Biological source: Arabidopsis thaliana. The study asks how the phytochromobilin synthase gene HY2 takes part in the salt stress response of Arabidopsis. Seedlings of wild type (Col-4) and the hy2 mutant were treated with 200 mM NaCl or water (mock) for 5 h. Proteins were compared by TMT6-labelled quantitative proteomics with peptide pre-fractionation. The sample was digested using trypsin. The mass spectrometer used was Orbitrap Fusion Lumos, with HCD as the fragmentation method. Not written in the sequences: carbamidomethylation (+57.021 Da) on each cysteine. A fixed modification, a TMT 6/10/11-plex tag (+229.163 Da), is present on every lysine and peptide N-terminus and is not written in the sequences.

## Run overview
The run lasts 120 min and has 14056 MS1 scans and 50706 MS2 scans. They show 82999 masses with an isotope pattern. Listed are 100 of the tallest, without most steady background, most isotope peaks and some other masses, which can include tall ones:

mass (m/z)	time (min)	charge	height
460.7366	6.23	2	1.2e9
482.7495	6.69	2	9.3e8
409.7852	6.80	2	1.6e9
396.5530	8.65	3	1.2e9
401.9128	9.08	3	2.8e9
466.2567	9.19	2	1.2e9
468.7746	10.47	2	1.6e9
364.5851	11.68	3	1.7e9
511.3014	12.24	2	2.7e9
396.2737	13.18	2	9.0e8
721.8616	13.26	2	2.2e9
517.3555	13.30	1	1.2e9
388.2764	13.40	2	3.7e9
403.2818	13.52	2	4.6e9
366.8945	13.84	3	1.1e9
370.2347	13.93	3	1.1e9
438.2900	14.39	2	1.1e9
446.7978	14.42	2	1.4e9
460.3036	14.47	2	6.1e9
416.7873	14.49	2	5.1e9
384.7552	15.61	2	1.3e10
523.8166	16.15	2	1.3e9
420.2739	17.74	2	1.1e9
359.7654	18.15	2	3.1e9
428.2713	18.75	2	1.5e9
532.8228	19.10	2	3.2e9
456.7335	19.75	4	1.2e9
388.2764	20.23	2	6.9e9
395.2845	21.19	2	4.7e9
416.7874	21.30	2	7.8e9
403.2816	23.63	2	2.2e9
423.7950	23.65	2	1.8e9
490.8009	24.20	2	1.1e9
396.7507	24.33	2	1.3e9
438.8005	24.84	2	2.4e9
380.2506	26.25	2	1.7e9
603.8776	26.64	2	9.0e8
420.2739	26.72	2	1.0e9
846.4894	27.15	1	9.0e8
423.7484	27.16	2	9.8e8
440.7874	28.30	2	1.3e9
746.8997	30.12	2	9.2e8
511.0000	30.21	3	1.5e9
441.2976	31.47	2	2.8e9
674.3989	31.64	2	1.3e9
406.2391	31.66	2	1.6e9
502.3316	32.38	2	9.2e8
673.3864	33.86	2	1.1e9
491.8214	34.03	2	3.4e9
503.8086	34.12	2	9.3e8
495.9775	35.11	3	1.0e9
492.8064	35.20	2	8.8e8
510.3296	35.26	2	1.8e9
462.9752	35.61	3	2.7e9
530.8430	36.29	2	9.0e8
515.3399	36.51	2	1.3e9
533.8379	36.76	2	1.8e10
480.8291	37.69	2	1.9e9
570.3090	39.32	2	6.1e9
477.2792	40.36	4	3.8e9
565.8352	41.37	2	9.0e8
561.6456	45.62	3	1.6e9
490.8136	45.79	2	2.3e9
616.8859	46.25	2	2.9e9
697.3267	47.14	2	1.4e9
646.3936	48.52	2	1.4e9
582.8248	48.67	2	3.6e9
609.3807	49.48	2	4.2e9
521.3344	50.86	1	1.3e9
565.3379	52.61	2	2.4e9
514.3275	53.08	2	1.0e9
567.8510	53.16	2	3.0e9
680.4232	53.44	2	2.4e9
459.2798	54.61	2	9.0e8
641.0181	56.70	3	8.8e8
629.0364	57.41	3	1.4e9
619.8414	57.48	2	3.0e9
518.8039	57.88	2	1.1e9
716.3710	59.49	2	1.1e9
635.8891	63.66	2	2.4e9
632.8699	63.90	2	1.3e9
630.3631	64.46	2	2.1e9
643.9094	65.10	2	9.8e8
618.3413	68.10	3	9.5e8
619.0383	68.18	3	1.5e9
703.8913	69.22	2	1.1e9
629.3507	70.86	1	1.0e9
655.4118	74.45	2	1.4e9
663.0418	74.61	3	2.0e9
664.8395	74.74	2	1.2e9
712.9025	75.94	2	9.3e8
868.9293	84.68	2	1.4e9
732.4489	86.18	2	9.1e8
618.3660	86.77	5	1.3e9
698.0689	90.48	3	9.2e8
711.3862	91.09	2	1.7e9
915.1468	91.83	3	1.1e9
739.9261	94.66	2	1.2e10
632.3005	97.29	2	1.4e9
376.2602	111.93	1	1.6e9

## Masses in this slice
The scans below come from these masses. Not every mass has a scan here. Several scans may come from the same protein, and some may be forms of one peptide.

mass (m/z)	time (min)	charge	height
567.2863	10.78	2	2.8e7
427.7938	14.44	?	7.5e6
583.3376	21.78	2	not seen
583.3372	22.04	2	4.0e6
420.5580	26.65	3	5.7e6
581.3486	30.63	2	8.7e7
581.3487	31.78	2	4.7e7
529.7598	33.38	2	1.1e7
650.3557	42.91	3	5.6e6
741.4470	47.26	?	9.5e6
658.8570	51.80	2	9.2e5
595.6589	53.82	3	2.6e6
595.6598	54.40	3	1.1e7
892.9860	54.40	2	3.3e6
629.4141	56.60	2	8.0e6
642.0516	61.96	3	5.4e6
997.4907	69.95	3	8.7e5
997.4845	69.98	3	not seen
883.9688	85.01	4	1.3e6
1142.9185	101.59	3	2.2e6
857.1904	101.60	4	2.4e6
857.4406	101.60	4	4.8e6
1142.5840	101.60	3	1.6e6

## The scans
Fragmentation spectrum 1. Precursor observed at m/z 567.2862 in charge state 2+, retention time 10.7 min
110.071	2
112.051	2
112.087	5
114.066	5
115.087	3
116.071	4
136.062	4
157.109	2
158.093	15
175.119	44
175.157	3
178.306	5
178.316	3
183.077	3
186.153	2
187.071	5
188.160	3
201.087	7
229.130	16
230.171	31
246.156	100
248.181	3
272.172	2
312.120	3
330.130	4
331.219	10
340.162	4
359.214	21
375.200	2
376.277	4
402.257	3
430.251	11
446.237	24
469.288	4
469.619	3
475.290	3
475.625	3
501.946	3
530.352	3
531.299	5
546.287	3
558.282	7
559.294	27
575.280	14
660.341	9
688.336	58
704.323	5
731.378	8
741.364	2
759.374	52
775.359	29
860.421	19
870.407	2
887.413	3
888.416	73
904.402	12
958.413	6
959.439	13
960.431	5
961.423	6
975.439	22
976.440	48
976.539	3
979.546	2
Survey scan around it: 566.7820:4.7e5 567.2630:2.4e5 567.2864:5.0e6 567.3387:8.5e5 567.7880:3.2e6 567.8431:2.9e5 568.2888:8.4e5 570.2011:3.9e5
Leading candidate: EAEEAEAR (prob. 99%)
Source protein: RGG repeats nuclear RNA binding protein C (RGGC, Q9LVT8)
Peak annotations: 112.087 immonium R-17 | 157.109 y1-18 | 158.093 y1-17 | 175.119 y1 | 183.077 internal AE-18 | 201.087 internal AE | 229.130 y2-17 | 230.171 cleaved tag | 246.156 y2 | 312.120 internal AEE-18 | 330.130 internal AEE | 331.219 a1 | 359.214 b1 | 375.200 y3 | 402.257 a2 | 430.251 b2 | 446.237 y4 | 531.299 a3 | 558.282 parent-18^2+ | 559.294 b3 | 575.280 y5 | 660.341 a4 | 688.336 b4 | 704.323 y6 | 731.378 a5 | 741.364 b5-18 | 759.374 b5 | 775.359 y7 | 860.421 a6 | 870.407 b6-18 | 888.416 b6

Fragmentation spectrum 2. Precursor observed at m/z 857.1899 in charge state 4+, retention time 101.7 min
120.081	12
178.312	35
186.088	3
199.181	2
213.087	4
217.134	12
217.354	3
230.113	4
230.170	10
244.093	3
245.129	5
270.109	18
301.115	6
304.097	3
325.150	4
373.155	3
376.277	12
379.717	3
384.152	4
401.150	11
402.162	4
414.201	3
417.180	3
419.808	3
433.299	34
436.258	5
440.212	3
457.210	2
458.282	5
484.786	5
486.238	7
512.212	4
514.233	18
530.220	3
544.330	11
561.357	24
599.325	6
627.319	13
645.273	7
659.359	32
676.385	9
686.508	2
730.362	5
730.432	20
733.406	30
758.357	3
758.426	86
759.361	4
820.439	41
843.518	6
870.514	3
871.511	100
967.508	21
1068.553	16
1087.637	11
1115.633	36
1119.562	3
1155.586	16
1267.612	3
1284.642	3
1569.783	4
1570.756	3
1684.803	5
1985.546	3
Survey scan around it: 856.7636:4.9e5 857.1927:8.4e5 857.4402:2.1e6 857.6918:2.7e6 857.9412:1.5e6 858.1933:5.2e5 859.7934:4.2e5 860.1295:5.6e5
Leading candidate: LDSGGVLPFPDGMLIN(+0.98)GQTQSTFSGDQGK (prob. 95%)
Source protein: AT5g66920/MUD21_18 (SKS17, Q8LPS9)
Peak annotations: 120.081 immonium F | 186.088 internal GQ | 213.087 internal PD | 217.134 internal PF-28 | 230.113 internal QT | 230.170 cleaved tag | 244.093 internal DQ | 245.129 internal PF | 270.109 internal PDG | 301.115 internal N(+0.98)GQ | 304.097 internal DGM | 376.277 y1 | 401.150 internal PDGM | 402.162 internal N(+0.98)GQT | 414.201 internal IN(+0.98)GQ | 417.180 internal FPDG | 433.299 y2 | 457.210 internal PFPD | 458.282 b2 | 514.233 internal PFPDG | 544.330 y3-17 | 561.357 y3 | 627.319 internal PDGMLI | 645.273 internal PFPDGM | 659.359 b5 | 676.385 y4 | 730.432 a6 | 733.406 y5 | 758.426 b6 | 820.439 y6 | 843.518 a7 | 871.511 b7 | 967.508 y7 | 1068.553 y8 | 1087.637 a9 | 1115.633 b9 | 1155.586 y9 | 1569.783 y13 | 1684.803 y14

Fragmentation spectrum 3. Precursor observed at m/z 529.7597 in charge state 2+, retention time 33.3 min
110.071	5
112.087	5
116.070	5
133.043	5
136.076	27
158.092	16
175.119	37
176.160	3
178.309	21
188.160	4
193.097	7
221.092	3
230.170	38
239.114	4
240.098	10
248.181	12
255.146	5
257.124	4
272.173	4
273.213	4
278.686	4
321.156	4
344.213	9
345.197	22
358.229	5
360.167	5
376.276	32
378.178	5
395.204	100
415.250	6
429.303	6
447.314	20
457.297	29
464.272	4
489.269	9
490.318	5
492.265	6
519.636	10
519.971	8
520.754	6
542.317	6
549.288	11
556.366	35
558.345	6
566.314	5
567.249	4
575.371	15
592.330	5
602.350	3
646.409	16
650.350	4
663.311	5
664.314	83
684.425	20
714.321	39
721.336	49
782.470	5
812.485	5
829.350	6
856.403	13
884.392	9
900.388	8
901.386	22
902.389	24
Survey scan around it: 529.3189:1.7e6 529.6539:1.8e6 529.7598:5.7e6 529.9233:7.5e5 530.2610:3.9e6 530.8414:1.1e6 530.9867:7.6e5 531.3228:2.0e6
Leading candidate: DFGDGYR (prob. 99%)
Source protein: Ricin B-like lectin EULS3 (EULS3, Q945P1)
Peak annotations: 112.087 immonium R-17 | 136.076 immonium Y | 158.092 y1-17 | 175.119 y1 | 193.097 internal GY-28 | 221.092 internal GY | 230.170 cleaved tag | 321.156 y2-17 | 345.197 b1 | 378.178 y3-17 | 395.204 y3 | 464.272 a2 | 492.265 b2 | 520.754 parent-18^2+ | 549.288 b3 | 567.249 y5 | 664.314 b4 | 714.321 y6 | 721.336 b5 | 856.403 a6 | 884.392 b6
Further peaks fit a co-eluting peptide: NLVQQQAQAK (3+), giving 376.276 y1 | 447.314 y2 | 457.297 b2 | 556.366 b3 | 575.371 y3 | 646.409 y4 | 684.425 b4 | 812.485 b5

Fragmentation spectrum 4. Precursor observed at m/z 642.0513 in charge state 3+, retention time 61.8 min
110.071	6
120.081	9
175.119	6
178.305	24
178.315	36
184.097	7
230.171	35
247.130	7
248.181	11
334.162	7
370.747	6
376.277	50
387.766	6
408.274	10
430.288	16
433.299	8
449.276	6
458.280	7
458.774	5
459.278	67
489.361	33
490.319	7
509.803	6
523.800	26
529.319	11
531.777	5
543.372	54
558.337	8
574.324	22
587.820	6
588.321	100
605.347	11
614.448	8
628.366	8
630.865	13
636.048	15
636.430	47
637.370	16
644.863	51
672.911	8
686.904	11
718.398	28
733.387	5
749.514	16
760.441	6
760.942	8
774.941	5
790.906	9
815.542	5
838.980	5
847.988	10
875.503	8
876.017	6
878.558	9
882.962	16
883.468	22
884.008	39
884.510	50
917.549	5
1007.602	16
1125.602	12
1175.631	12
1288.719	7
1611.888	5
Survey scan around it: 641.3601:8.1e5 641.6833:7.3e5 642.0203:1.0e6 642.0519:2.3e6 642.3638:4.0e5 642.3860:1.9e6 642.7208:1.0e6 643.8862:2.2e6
Leading candidate: KNTDEEIFIK (prob. 99%)
Source protein: RGG repeats nuclear RNA binding protein C (RGGC, Q9LVT8)
Peak annotations: 120.081 immonium F | 230.171 cleaved tag | 376.277 y1 | 459.278 b4^2+ | 489.361 y2 | 523.800 b5^2+ | 588.321 b6^2+ | 636.048 parent-18^3+ | 636.430 y3 | 644.863 b7^2+ | 718.398 b8^2+ | 749.514 y4 | 774.941 b9^2+ | 878.558 y5 | 917.549 b4 | 1007.602 y6 | 1175.631 b6 | 1288.719 b7

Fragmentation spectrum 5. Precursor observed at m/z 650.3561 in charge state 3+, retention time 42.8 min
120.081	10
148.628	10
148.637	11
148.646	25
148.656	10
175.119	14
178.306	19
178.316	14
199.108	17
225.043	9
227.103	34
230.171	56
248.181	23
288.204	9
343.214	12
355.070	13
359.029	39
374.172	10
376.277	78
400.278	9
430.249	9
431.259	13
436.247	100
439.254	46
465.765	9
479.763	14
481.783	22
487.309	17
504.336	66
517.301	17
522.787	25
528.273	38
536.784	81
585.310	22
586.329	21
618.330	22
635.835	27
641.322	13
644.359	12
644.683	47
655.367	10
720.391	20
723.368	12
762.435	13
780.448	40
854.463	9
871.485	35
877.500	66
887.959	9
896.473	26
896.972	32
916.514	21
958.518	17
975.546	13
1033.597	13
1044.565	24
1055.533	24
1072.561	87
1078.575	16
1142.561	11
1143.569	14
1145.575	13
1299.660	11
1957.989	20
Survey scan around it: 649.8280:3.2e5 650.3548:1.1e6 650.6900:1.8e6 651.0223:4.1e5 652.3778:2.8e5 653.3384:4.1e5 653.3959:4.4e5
Leading candidate: IRGEADSNPEFQK (prob. 98%)
Source protein: Mitochondrial import inner membrane translocase subunit TIM44-2 (TIM44-2, Q5XF06)
Peak annotations: 120.081 immonium F | 199.108 internal PE-28 | 227.103 internal PE | 230.171 cleaved tag | 343.214 b4^2+ | 374.172 internal PEF | 376.277 y1 | 430.249 y5-18^2+ | 436.247 b6^2+ | 439.254 y5^2+ | 479.763 b7^2+ | 487.309 y2-17 | 504.336 y2 | 528.273 b8-17^2+ | 536.784 b8^2+ | 585.310 b9^2+ | 641.322 b10-17^2+ | 644.359 parent-18^3+ | 644.683 parent-17^3+ | 723.368 b11^2+ | 762.435 y4-18 | 780.448 y4 | 854.463 b6-17 | 871.485 b6 | 877.500 y5 | 958.518 b7 | 1044.565 a8 | 1055.533 b8-17 | 1072.561 b8 | 1078.575 y7

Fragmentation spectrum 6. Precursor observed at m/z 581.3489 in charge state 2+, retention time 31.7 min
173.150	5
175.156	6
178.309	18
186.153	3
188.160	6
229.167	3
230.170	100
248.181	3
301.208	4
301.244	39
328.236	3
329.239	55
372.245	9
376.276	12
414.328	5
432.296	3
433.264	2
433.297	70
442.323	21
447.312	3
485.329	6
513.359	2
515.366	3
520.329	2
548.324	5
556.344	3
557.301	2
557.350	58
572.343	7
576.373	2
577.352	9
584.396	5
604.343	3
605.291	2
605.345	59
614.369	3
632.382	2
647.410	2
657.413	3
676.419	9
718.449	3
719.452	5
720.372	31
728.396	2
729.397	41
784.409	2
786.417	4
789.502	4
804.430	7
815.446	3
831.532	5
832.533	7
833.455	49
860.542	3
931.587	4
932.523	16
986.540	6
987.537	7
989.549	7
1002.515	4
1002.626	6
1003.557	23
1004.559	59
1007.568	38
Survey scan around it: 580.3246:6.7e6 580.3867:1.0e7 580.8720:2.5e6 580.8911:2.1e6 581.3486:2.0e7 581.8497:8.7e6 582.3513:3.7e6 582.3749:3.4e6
Leading candidate: VVEGDGK (prob. 98%)
Source protein: Leucine-rich repeat (LRR) family protein (MFC19.19, Q9FHI4)
Peak annotations: 230.170 cleaved tag | 301.244 a1 | 329.239 b1 | 376.276 y1 | 433.297 y2 | 548.324 y3 | 557.350 b3 | 572.343 parent-18^2+ | 605.345 y4 | 614.369 b4 | 729.397 b5 | 786.417 b6 | 815.446 y6-18 | 833.455 y6

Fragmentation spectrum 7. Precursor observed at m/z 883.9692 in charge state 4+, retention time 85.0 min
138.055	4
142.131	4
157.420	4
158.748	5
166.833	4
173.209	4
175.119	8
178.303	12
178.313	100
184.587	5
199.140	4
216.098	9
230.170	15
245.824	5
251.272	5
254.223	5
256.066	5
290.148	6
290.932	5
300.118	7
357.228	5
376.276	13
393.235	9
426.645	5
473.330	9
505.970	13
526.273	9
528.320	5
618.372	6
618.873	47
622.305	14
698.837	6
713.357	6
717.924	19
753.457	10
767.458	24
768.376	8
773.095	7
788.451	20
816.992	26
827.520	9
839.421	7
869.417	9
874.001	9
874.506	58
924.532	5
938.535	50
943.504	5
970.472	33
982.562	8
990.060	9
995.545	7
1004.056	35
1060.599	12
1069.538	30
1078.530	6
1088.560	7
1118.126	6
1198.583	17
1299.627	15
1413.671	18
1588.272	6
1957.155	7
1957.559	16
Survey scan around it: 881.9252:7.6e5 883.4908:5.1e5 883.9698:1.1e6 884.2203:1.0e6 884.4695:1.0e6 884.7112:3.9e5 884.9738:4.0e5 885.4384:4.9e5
Leading candidate: YITQSGKPTVVDQMLNTEVTTNQHVDR (prob. 99%)
Source protein: Actin-related protein 9 (ARP9, Q9LSW2)
Peak annotations: 175.119 y1 | 216.098 internal QS | 230.170 cleaved tag | 290.148 y2 | 393.235 b1 | 526.273 y4 | 618.873 b7^2+ | 717.924 b9^2+ | 767.458 b10^2+ | 768.376 y6 | 816.992 b11^2+ | 869.417 y7 | 874.506 b12^2+ | 938.535 b13^2+ | 970.472 y8 | 995.545 b14-17^2+ | 1004.056 b14^2+ | 1060.599 b15^2+ | 1069.538 y9 | 1198.583 y10 | 1299.627 y11 | 1413.671 y12

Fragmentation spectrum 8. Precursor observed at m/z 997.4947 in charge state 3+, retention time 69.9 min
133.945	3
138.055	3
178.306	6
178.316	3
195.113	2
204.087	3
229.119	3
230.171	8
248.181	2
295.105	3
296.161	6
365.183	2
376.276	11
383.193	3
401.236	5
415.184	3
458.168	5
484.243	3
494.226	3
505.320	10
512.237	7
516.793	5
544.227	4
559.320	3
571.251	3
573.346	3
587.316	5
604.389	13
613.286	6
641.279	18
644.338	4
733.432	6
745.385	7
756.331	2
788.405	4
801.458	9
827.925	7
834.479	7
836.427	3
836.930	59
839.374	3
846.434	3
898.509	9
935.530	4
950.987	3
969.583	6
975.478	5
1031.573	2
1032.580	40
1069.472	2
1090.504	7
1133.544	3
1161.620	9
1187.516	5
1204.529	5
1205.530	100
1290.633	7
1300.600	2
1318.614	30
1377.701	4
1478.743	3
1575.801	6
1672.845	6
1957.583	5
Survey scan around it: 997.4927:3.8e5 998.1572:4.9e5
Leading candidate: GNWGTTEDDIPPTSEEPTTEVEK (prob. 99%)
Source protein: RGG repeats nuclear RNA binding protein C (RGGC, Q9LVT8)
Peak annotations: 195.113 internal PP | 229.119 internal DI | 230.171 cleaved tag | 296.161 internal PPT | 376.276 y1 | 383.193 internal PPTS | 401.236 b2 | 415.184 internal PTSE | 505.320 y2 | 512.237 internal PPTSE | 516.793 y7^2+ | 544.227 internal PTSEE | 559.320 a3 | 587.316 b3 | 604.389 y3 | 641.279 internal PPTSEE | 644.338 b4 | 733.432 y4 | 745.385 b5 | 788.405 y12^2+ | 827.925 y13-18^2+ | 834.479 y5 | 836.930 y13^2+ | 846.434 b6 | 935.530 y6 | 950.987 y15^2+ | 975.478 b7 | 1032.580 y7 | 1090.504 b8 | 1161.620 y8 | 1187.516 b9-18 | 1205.530 b9 | 1300.600 b10-18 | 1318.614 b10 | 1377.701 y10 | 1478.743 y11 | 1575.801 y12 | 1672.845 y13

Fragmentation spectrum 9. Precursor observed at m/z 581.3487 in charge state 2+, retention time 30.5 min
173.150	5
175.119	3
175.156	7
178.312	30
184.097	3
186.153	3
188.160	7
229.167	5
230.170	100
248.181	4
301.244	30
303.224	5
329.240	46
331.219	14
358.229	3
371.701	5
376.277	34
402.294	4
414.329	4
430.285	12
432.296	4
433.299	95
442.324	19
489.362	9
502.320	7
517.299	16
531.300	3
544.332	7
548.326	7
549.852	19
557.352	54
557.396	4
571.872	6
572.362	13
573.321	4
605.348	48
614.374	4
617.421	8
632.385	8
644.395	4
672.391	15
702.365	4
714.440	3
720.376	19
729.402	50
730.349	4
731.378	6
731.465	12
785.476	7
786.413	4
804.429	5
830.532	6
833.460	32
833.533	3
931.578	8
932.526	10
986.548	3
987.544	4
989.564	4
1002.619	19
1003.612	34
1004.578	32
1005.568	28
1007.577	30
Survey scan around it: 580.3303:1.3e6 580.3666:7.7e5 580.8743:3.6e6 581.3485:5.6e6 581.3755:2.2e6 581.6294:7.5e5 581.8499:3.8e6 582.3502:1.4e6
The same precursor as scan 6. Shared peaks include that scan's b3, b4, b5, y1, y2, y3, y4 and y6.
Leading candidate: VVEGDGK (prob. 98%)
Source protein: Leucine-rich repeat (LRR) family protein (MFC19.19, Q9FHI4)
Peak annotations: 230.170 cleaved tag | 301.244 a1 | 329.240 b1 | 376.277 y1 | 433.299 y2 | 531.300 y3-17 | 548.326 y3 | 557.352 b3 | 605.348 y4 | 614.374 b4 | 729.402 b5 | 833.460 y6

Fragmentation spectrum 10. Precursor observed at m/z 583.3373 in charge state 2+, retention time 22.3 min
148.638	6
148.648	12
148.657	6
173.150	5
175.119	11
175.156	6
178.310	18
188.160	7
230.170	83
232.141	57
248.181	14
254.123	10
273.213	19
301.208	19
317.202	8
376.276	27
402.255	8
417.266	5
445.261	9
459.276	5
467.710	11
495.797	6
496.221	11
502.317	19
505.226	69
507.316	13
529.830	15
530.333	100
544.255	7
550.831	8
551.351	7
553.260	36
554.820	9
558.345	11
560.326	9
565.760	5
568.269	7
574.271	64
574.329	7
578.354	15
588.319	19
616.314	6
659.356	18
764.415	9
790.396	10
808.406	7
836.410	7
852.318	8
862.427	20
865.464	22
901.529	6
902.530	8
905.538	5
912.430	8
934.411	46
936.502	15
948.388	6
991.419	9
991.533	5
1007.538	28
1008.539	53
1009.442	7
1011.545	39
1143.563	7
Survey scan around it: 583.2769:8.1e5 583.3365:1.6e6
Leading candidate: ATGEAMK (prob. 99%)
Source protein: Ricin B-like lectin EULS3 (EULS3, Q945P1)
Peak annotations: 230.170 cleaved tag | 273.213 a1 | 301.208 b1 | 376.276 y1 | 402.255 b2 | 459.276 b3 | 507.316 y2 | 560.326 a4 | 574.329 parent-18^2+ | 578.354 y3 | 588.319 b4 | 659.356 b5 | 764.415 y5 | 790.396 b6 | 865.464 y6

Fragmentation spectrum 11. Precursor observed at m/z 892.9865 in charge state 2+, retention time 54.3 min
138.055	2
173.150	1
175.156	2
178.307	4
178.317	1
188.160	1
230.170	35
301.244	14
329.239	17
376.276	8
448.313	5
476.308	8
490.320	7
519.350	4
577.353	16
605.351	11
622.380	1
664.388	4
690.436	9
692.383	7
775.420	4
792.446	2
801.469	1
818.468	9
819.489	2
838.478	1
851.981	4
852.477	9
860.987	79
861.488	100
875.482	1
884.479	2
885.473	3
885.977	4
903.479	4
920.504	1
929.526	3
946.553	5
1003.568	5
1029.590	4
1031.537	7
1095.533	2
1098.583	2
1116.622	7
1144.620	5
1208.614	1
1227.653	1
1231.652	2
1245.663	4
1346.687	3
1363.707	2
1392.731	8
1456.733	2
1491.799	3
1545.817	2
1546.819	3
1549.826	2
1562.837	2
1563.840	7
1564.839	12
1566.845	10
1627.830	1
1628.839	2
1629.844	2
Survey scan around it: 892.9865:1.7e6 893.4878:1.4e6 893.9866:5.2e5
Leading candidate: VFESM(+15.99)QQLSNK (prob. 99%)
Source protein: RGG repeats nuclear RNA binding protein C (RGGC, Q9LVT8) (or a close relative)
Peak annotations: 230.170 cleaved tag | 301.244 a1 | 329.239 b1 | 376.276 y1 | 448.313 a2 | 476.308 b2 | 490.320 y2 | 577.353 y3 | 605.351 b3 | 664.388 a4 | 690.436 y4 | 692.383 b4 | 775.420 b5-64 | 801.469 y5-17 | 860.987 parent-64^2+ | 861.488 parent-64^2+ M+1 | 884.479 parent-17^2+ | 903.479 b6-64 | 929.526 y6-17 | 946.553 y6 | 1029.590 y7-64 | 1031.537 b7-64 | 1095.533 b7 | 1116.622 y8-64 | 1144.620 b8-64 | 1208.614 b8 | 1231.652 b9-64 | 1245.663 y9-64 | 1392.731 y10-64 | 1456.733 y10

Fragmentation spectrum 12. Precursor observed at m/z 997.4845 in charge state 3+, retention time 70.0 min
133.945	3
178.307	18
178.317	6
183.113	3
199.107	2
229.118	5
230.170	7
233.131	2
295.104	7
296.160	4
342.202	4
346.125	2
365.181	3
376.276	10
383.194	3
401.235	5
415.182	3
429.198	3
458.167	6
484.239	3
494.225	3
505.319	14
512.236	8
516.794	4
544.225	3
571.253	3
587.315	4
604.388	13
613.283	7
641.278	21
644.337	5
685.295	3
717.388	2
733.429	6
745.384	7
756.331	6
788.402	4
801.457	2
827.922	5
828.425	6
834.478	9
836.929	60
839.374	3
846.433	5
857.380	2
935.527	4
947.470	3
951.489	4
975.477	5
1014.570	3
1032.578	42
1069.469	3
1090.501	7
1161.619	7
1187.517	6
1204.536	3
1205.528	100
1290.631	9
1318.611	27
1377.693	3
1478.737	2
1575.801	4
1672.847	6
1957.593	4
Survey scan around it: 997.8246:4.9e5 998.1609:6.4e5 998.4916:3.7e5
The same precursor as scan 8 and at about the same time. The peaks in common include that scan's y7^2+, y8, y10, y11, y12, y12^2+, y13 and y13^2+.
Leading candidate: GNWGTTEDDIPPTSEEPTTEVEK (prob. 90%)
Source protein: RGG repeats nuclear RNA binding protein C (RGGC, Q9LVT8)
Peak annotations: 199.107 internal PT | 229.118 internal DI | 230.170 cleaved tag | 296.160 internal PPT | 346.125 internal TED | 376.276 y1 | 383.194 internal PPTS | 401.235 b2 | 415.182 internal PTSE | 429.198 internal EPTT | 505.319 y2 | 512.236 internal PPTSE | 516.794 y7^2+ | 544.225 internal PTSEE | 587.315 b3 | 604.388 y3 | 641.278 internal PPTSEE | 644.337 b4 | 717.388 a5 | 733.429 y4 | 745.384 b5 | 788.402 y12^2+ | 827.922 y13-18^2+ | 828.425 b6-18 | 834.478 y5 | 836.929 y13^2+ | 846.433 b6 | 935.527 y6 | 975.477 b7 | 1014.570 y7-18 | 1032.578 y7 | 1090.501 b8 | 1161.619 y8 | 1187.517 b9-18 | 1205.528 b9 | 1318.611 b10 | 1377.693 y10 | 1478.737 y11 | 1575.801 y12 | 1672.847 y13

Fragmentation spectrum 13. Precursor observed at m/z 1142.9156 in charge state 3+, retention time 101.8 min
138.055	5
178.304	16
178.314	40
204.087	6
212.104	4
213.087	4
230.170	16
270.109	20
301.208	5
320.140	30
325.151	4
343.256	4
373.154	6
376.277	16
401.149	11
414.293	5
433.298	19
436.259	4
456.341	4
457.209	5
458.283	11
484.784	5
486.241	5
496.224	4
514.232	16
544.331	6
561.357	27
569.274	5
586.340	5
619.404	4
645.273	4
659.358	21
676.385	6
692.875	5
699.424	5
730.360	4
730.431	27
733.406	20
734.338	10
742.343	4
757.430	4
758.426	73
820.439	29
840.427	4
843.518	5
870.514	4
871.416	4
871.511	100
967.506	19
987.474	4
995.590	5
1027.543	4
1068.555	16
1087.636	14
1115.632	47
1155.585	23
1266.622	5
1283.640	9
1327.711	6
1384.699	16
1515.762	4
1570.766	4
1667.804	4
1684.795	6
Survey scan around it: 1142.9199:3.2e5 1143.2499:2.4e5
Leading candidate: LDSGGVLPFPDGMLIN(+0.98)GQTQSTFSGDQGK with an M+1 precursor (prob. 75%); alternatively LDSGGVLPFPDGMLINGQ(+0.98)TQSTFSGDQGK with an M+1 precursor (prob. 10%)
Source protein: AT5g66920/MUD21_18 (SKS17, Q8LPS9)
Peak annotations for the first candidate: 213.087 internal PD | 230.170 cleaved tag | 270.109 internal PDG | 343.256 b1 | 376.277 y1 | 401.149 internal PDGM | 433.298 y2 | 457.209 internal PFPD | 458.283 b2 | 514.232 internal PFPDG | 544.331 y3-17 | 561.357 y3 | 645.273 internal PFPDGM | 659.358 b5 | 676.385 y4 | 730.431 a6 | 733.406 y5 | 758.426 b6 | 820.439 y6 | 843.518 a7 | 871.511 b7 | 967.506 y7 | 1068.555 y8 | 1087.636 a9 | 1115.632 b9 | 1155.585 y9 | 1266.622 y10-17 | 1283.640 y10 | 1327.711 b11 | 1384.699 y11 | 1515.762 b13 | 1684.795 y14

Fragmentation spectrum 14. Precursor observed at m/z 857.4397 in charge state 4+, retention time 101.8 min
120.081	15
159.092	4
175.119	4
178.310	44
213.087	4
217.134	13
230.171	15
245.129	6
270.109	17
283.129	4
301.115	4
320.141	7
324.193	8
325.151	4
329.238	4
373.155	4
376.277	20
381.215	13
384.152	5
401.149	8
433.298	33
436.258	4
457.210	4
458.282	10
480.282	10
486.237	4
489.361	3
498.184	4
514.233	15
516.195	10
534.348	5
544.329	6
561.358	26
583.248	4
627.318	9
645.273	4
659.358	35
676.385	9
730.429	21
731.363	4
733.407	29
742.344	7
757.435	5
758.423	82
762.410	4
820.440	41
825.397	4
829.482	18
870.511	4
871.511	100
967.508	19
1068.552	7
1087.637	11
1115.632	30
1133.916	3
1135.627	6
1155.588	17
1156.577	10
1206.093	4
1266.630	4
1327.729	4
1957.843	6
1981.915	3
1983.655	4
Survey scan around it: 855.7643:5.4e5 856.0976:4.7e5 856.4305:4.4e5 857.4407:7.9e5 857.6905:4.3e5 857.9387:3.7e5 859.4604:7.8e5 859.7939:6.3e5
Leading candidate: LDSGGVLPFPDGMLIN(+0.98)GQTQSTFSGDQGK with an M+1 precursor (prob. 80%)
Source protein: AT5g66920/MUD21_18 (SKS17, Q8LPS9), if the peptide is right
Peak annotations: 120.081 immonium F | 213.087 internal PD | 217.134 internal PF-28 | 230.171 cleaved tag | 245.129 internal PF | 270.109 internal PDG | 301.115 internal N(+0.98)GQ | 376.277 y1 | 401.149 internal PDGM | 433.298 y2 | 457.210 internal PFPD | 458.282 b2 | 514.233 internal PFPDG | 544.329 y3-17 | 561.358 y3 | 627.318 internal PDGMLI | 645.273 internal PFPDGM | 659.358 b5 | 676.385 y4 | 730.429 a6 | 733.407 y5 | 758.423 b6 | 820.440 y6 | 871.511 b7 | 967.508 y7 | 1068.552 y8 | 1087.637 a9 | 1115.632 b9 | 1155.588 y9 | 1266.630 y10-17

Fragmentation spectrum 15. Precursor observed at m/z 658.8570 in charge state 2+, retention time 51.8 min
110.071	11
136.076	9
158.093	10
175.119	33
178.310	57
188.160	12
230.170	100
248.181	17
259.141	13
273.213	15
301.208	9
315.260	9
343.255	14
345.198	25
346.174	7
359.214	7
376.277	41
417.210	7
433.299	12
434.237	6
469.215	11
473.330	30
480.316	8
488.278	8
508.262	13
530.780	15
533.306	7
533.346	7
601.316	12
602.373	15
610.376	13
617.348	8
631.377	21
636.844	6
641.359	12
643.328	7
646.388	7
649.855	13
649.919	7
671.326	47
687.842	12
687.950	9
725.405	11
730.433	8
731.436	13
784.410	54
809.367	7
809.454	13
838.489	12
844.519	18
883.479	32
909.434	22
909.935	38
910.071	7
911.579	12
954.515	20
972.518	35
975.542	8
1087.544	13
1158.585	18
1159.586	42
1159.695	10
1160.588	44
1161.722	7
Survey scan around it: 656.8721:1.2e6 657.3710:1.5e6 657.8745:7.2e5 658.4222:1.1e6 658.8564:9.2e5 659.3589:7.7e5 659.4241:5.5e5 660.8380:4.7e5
Leading candidate: DYYIVASTR (prob. 99%)
Source protein: AT5g66920/MUD21_18 (SKS17, Q8LPS9)
Peak annotations: 136.076 immonium Y | 158.093 y1-17 | 175.119 y1 | 230.170 cleaved tag | 259.141 y2-17 | 345.198 b1 | 346.174 y3-17 | 417.210 y4-17 | 434.237 y4 | 508.262 b2 | 533.306 y5 | 643.328 a3 | 646.388 y6 | 649.855 parent-18^2+ | 671.326 b3 | 784.410 b4 | 809.454 y7 | 883.479 b5 | 954.515 b6 | 972.518 y8

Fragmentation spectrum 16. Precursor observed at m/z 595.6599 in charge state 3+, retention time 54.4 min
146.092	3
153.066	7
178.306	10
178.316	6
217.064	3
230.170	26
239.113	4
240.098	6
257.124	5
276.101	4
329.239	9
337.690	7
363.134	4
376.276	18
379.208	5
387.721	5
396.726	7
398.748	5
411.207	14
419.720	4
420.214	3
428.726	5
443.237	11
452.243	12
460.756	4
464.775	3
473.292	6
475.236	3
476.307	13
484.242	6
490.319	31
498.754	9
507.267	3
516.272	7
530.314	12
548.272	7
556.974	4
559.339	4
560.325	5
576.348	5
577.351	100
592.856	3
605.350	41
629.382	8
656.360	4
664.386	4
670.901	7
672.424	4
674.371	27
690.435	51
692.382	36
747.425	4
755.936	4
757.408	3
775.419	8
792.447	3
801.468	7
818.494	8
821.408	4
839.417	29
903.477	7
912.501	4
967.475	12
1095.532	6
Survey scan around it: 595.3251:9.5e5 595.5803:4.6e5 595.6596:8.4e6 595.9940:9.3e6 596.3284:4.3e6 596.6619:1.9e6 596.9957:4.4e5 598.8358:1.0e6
Same neutral mass as scan 11, at another charge and at about the same time. The peaks in common include that scan's b2, b3, b4, b7, y1, y2, y3 and y4.
Leading candidate: VFESM(+15.99)QQLSNK (prob. 99%)
Source protein: RGG repeats nuclear RNA binding protein C (RGGC, Q9LVT8) (or a close relative)
Peak annotations: 230.170 cleaved tag | 257.124 internal QQ | 276.101 internal M(+15.99)Q | 329.239 b1 | 363.134 internal SM(+15.99)Q | 376.276 y1 | 464.775 y6-18^2+ | 473.292 y2-17 | 476.307 b2 | 490.319 y2 | 559.339 y3-18 | 560.325 y3-17 | 577.351 y3 | 605.350 b3 | 664.386 a4 | 672.424 y4-18 | 674.371 b4-18 | 690.435 y4 | 692.382 b4 | 775.419 b5-64 | 801.468 y5-17 | 818.494 y5 | 821.408 b5-18 | 839.417 b5 | 903.477 b6-64 | 967.475 b6 | 1095.532 b7

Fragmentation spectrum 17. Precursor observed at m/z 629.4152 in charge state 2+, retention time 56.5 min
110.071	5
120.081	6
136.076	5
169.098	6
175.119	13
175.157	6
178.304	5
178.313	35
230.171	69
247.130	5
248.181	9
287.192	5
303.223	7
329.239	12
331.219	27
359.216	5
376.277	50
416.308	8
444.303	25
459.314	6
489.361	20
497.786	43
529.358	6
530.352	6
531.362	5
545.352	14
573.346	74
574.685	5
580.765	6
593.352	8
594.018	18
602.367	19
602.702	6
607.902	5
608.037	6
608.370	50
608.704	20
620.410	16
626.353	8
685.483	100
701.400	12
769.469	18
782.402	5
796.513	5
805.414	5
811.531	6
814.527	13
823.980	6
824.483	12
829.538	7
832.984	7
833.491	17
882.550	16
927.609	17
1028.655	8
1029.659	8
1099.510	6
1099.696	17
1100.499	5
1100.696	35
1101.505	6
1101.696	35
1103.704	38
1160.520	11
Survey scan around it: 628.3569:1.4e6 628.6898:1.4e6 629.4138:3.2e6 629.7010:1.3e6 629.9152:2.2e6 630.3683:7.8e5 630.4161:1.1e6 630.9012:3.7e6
Leading candidate: TLEPVIK (prob. 75%)
Source protein: Abscisic acid receptor PYL2 (PYL2, O80992), if the peptide is right
Peak annotations: 230.171 cleaved tag | 303.223 a1 | 331.219 b1 | 376.277 y1 | 416.308 a2 | 444.303 b2 | 489.361 y2 | 545.352 a3 | 573.346 b3 | 620.410 parent-18^2+ | 685.483 y4 | 769.469 b5 | 796.513 y5-18 | 814.527 y5 | 882.550 b6 | 927.609 y6

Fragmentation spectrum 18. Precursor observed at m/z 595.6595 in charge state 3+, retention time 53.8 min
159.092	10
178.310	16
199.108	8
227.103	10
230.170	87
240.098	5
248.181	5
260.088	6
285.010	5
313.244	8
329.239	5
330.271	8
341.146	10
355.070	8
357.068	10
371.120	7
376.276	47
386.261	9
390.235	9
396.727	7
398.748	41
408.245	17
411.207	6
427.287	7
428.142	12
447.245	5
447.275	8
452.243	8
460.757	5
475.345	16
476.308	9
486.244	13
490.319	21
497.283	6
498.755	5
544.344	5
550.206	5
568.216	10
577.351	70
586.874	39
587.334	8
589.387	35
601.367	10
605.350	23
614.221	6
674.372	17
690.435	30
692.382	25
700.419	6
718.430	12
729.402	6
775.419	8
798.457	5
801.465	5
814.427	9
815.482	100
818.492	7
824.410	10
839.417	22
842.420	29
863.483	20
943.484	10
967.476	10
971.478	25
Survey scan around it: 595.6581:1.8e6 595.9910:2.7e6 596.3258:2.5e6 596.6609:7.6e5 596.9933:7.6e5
Same precursor as scan 16. Recurring here: scan 16's b4, b5, b6, y1, y2, y3, y4 and y5.
Leading candidate: VFESM(+15.99)QQLSNK (prob. 99%)
Source protein: RGG repeats nuclear RNA binding protein C (RGGC, Q9LVT8) (or a close relative)
Peak annotations: 230.170 cleaved tag | 329.239 b1 | 376.276 y1 | 476.308 b2 | 490.319 y2 | 577.351 y3 | 587.334 b3-18 | 605.350 b3 | 674.372 b4-18 | 690.435 y4 | 692.382 b4 | 775.419 b5-64 | 801.465 y5-17 | 818.492 y5 | 839.417 b5 | 967.476 b6

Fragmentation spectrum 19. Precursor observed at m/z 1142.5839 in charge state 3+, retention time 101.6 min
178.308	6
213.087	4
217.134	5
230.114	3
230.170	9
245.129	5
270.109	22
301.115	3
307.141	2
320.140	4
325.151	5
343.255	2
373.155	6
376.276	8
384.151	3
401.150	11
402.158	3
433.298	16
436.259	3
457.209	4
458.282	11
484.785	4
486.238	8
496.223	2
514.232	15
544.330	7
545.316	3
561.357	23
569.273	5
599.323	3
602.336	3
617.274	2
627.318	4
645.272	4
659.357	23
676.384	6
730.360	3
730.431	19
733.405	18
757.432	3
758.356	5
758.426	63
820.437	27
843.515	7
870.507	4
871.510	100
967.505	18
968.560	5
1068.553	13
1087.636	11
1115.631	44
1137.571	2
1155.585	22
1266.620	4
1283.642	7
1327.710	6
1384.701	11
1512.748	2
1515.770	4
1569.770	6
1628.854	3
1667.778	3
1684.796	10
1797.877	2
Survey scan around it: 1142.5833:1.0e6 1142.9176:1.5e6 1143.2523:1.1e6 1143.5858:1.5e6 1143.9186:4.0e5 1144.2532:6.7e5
Same neutral mass as scan 2, at another charge and at about the same time. Shared peaks include that scan's y4, y5, y6, y7, y8, y9, y13 and y14.
Leading candidate: LDSGGVLPFPDGMLIN(+0.98)GQTQSTFSGDQGK (prob. 90%)
Source protein: AT5g66920/MUD21_18 (SKS17, Q8LPS9)
Peak annotations: 213.087 internal PD | 217.134 internal PF-28 | 230.114 internal QT | 230.170 cleaved tag | 245.129 internal PF | 270.109 internal PDG | 301.115 internal N(+0.98)GQ | 343.255 b1 | 376.276 y1 | 401.150 internal PDGM | 433.298 y2 | 457.209 internal PFPD | 458.282 b2 | 514.232 internal PFPDG | 544.330 y3-17 | 545.316 b3 | 561.357 y3 | 602.336 b4 | 627.318 internal PDGMLI | 645.272 internal PFPDGM | 659.357 b5 | 676.384 y4 | 730.431 a6 | 733.405 y5 | 758.426 b6 | 820.437 y6 | 843.515 a7 | 871.510 b7 | 967.505 y7 | 968.560 b8 | 1068.553 y8 | 1087.636 a9 | 1115.631 b9 | 1137.571 y9-18 | 1155.585 y9 | 1266.620 y10-17 | 1283.642 y10 | 1327.710 b11 | 1384.701 y11 | 1512.748 y12 | 1515.770 b13 | 1569.770 y13 | 1628.854 b14 | 1667.778 y14-17 | 1684.796 y14 | 1797.877 y15

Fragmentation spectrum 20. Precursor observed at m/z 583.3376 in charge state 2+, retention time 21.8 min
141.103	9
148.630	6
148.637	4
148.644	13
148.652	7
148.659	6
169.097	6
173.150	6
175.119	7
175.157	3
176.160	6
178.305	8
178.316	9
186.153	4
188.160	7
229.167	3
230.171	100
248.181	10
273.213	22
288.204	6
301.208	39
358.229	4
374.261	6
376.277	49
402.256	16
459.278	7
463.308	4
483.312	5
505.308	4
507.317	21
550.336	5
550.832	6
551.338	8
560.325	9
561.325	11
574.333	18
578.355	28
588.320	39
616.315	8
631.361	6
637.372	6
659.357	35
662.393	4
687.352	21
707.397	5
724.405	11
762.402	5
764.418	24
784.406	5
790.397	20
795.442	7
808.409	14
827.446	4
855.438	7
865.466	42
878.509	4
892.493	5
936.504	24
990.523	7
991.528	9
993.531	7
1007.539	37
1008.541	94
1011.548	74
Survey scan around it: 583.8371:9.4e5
Same precursor as scan 10. Shared peaks include that scan's b4, b5, b6, y1, y2, y3, y5 and y6.
Leading candidate: ATGEAMK (prob. 99%)
Source protein: Ricin B-like lectin EULS3 (EULS3, Q945P1)
Peak annotations: 230.171 cleaved tag | 273.213 a1 | 301.208 b1 | 374.261 a2 | 376.277 y1 | 402.256 b2 | 459.278 b3 | 507.317 y2 | 560.325 a4 | 561.325 y3-17 | 574.333 parent-18^2+ | 578.355 y3 | 588.320 b4 | 631.361 a5 | 659.357 b5 | 707.397 y4 | 762.402 a6 | 764.418 y5 | 790.397 b6 | 865.466 y6

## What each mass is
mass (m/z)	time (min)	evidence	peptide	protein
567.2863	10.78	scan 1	EAEEAEAR	RGGC
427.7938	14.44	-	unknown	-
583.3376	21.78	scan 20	ATGEAMK	EULS3
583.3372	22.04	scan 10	ATGEAMK	EULS3
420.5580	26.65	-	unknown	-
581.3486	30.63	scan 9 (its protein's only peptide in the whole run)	VVEGDGK	MFC19.19 (rests on one peptide)
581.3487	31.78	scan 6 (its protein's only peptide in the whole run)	VVEGDGK	MFC19.19 (rests on one peptide)
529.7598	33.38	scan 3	DFGDGYR	EULS3
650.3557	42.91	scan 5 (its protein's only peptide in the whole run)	IRGEADSNPEFQK	TIM44-2 (rests on one peptide)
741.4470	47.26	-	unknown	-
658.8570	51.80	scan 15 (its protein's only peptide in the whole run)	DYYIVASTR	SKS17 (rests on one peptide)
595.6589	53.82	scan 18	VFESM(+15.99)QQLSNK	RGGC (or a close relative)
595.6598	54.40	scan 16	VFESM(+15.99)QQLSNK	RGGC (or a close relative)
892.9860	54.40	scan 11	VFESM(+15.99)QQLSNK	RGGC (or a close relative)
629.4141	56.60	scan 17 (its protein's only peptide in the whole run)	TLEPVIK (uncertain)	PYL2, if the peptide is right (rests on one peptide)
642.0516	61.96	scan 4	KNTDEEIFIK	RGGC
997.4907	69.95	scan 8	GNWGTTEDDIPPTSEEPTTEVEK	RGGC
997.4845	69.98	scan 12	GNWGTTEDDIPPTSEEPTTEVEK	RGGC
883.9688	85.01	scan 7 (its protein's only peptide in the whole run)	YITQSGKPTVVDQMLNTEVTTNQHVDR	ARP9 (rests on one peptide)
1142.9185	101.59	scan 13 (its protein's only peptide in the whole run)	LDSGGVLPFPDGMLIN(+0.98)GQTQSTFSGDQGK with an M+1 precursor (uncertain)	SKS17 (rests on one peptide)
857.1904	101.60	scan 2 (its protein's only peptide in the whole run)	LDSGGVLPFPDGMLIN(+0.98)GQTQSTFSGDQGK	SKS17 (rests on one peptide)
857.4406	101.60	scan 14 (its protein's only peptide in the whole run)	LDSGGVLPFPDGMLIN(+0.98)GQTQSTFSGDQGK with an M+1 precursor (uncertain)	SKS17, if the peptide is right (rests on one peptide)
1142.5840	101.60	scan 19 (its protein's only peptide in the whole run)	LDSGGVLPFPDGMLIN(+0.98)GQTQSTFSGDQGK	SKS17 (rests on one peptide)

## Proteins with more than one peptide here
- Scans 1, 4, 8, 11, 12, 16 and 18: 4 peptides of RGG repeats nuclear RNA binding protein C (RGGC, Q9LVT8). These scans cover residues 171-193, 222-229 and 261-281 of its 357 residues. 1 of the peptides could also come from a close relative.
- Scans 2, 13, 15 and 19: 2 peptides of AT5g66920/MUD21_18 (SKS17, Q8LPS9). These scans cover residues 189-217 and 279-287 of its 546 residues. Scan 14 may belong here too.
- Scans 3, 10 and 20: 2 peptides of Ricin B-like lectin EULS3 (EULS3, Q945P1). These scans cover residues 227-233 and 263-269 of its 317 residues.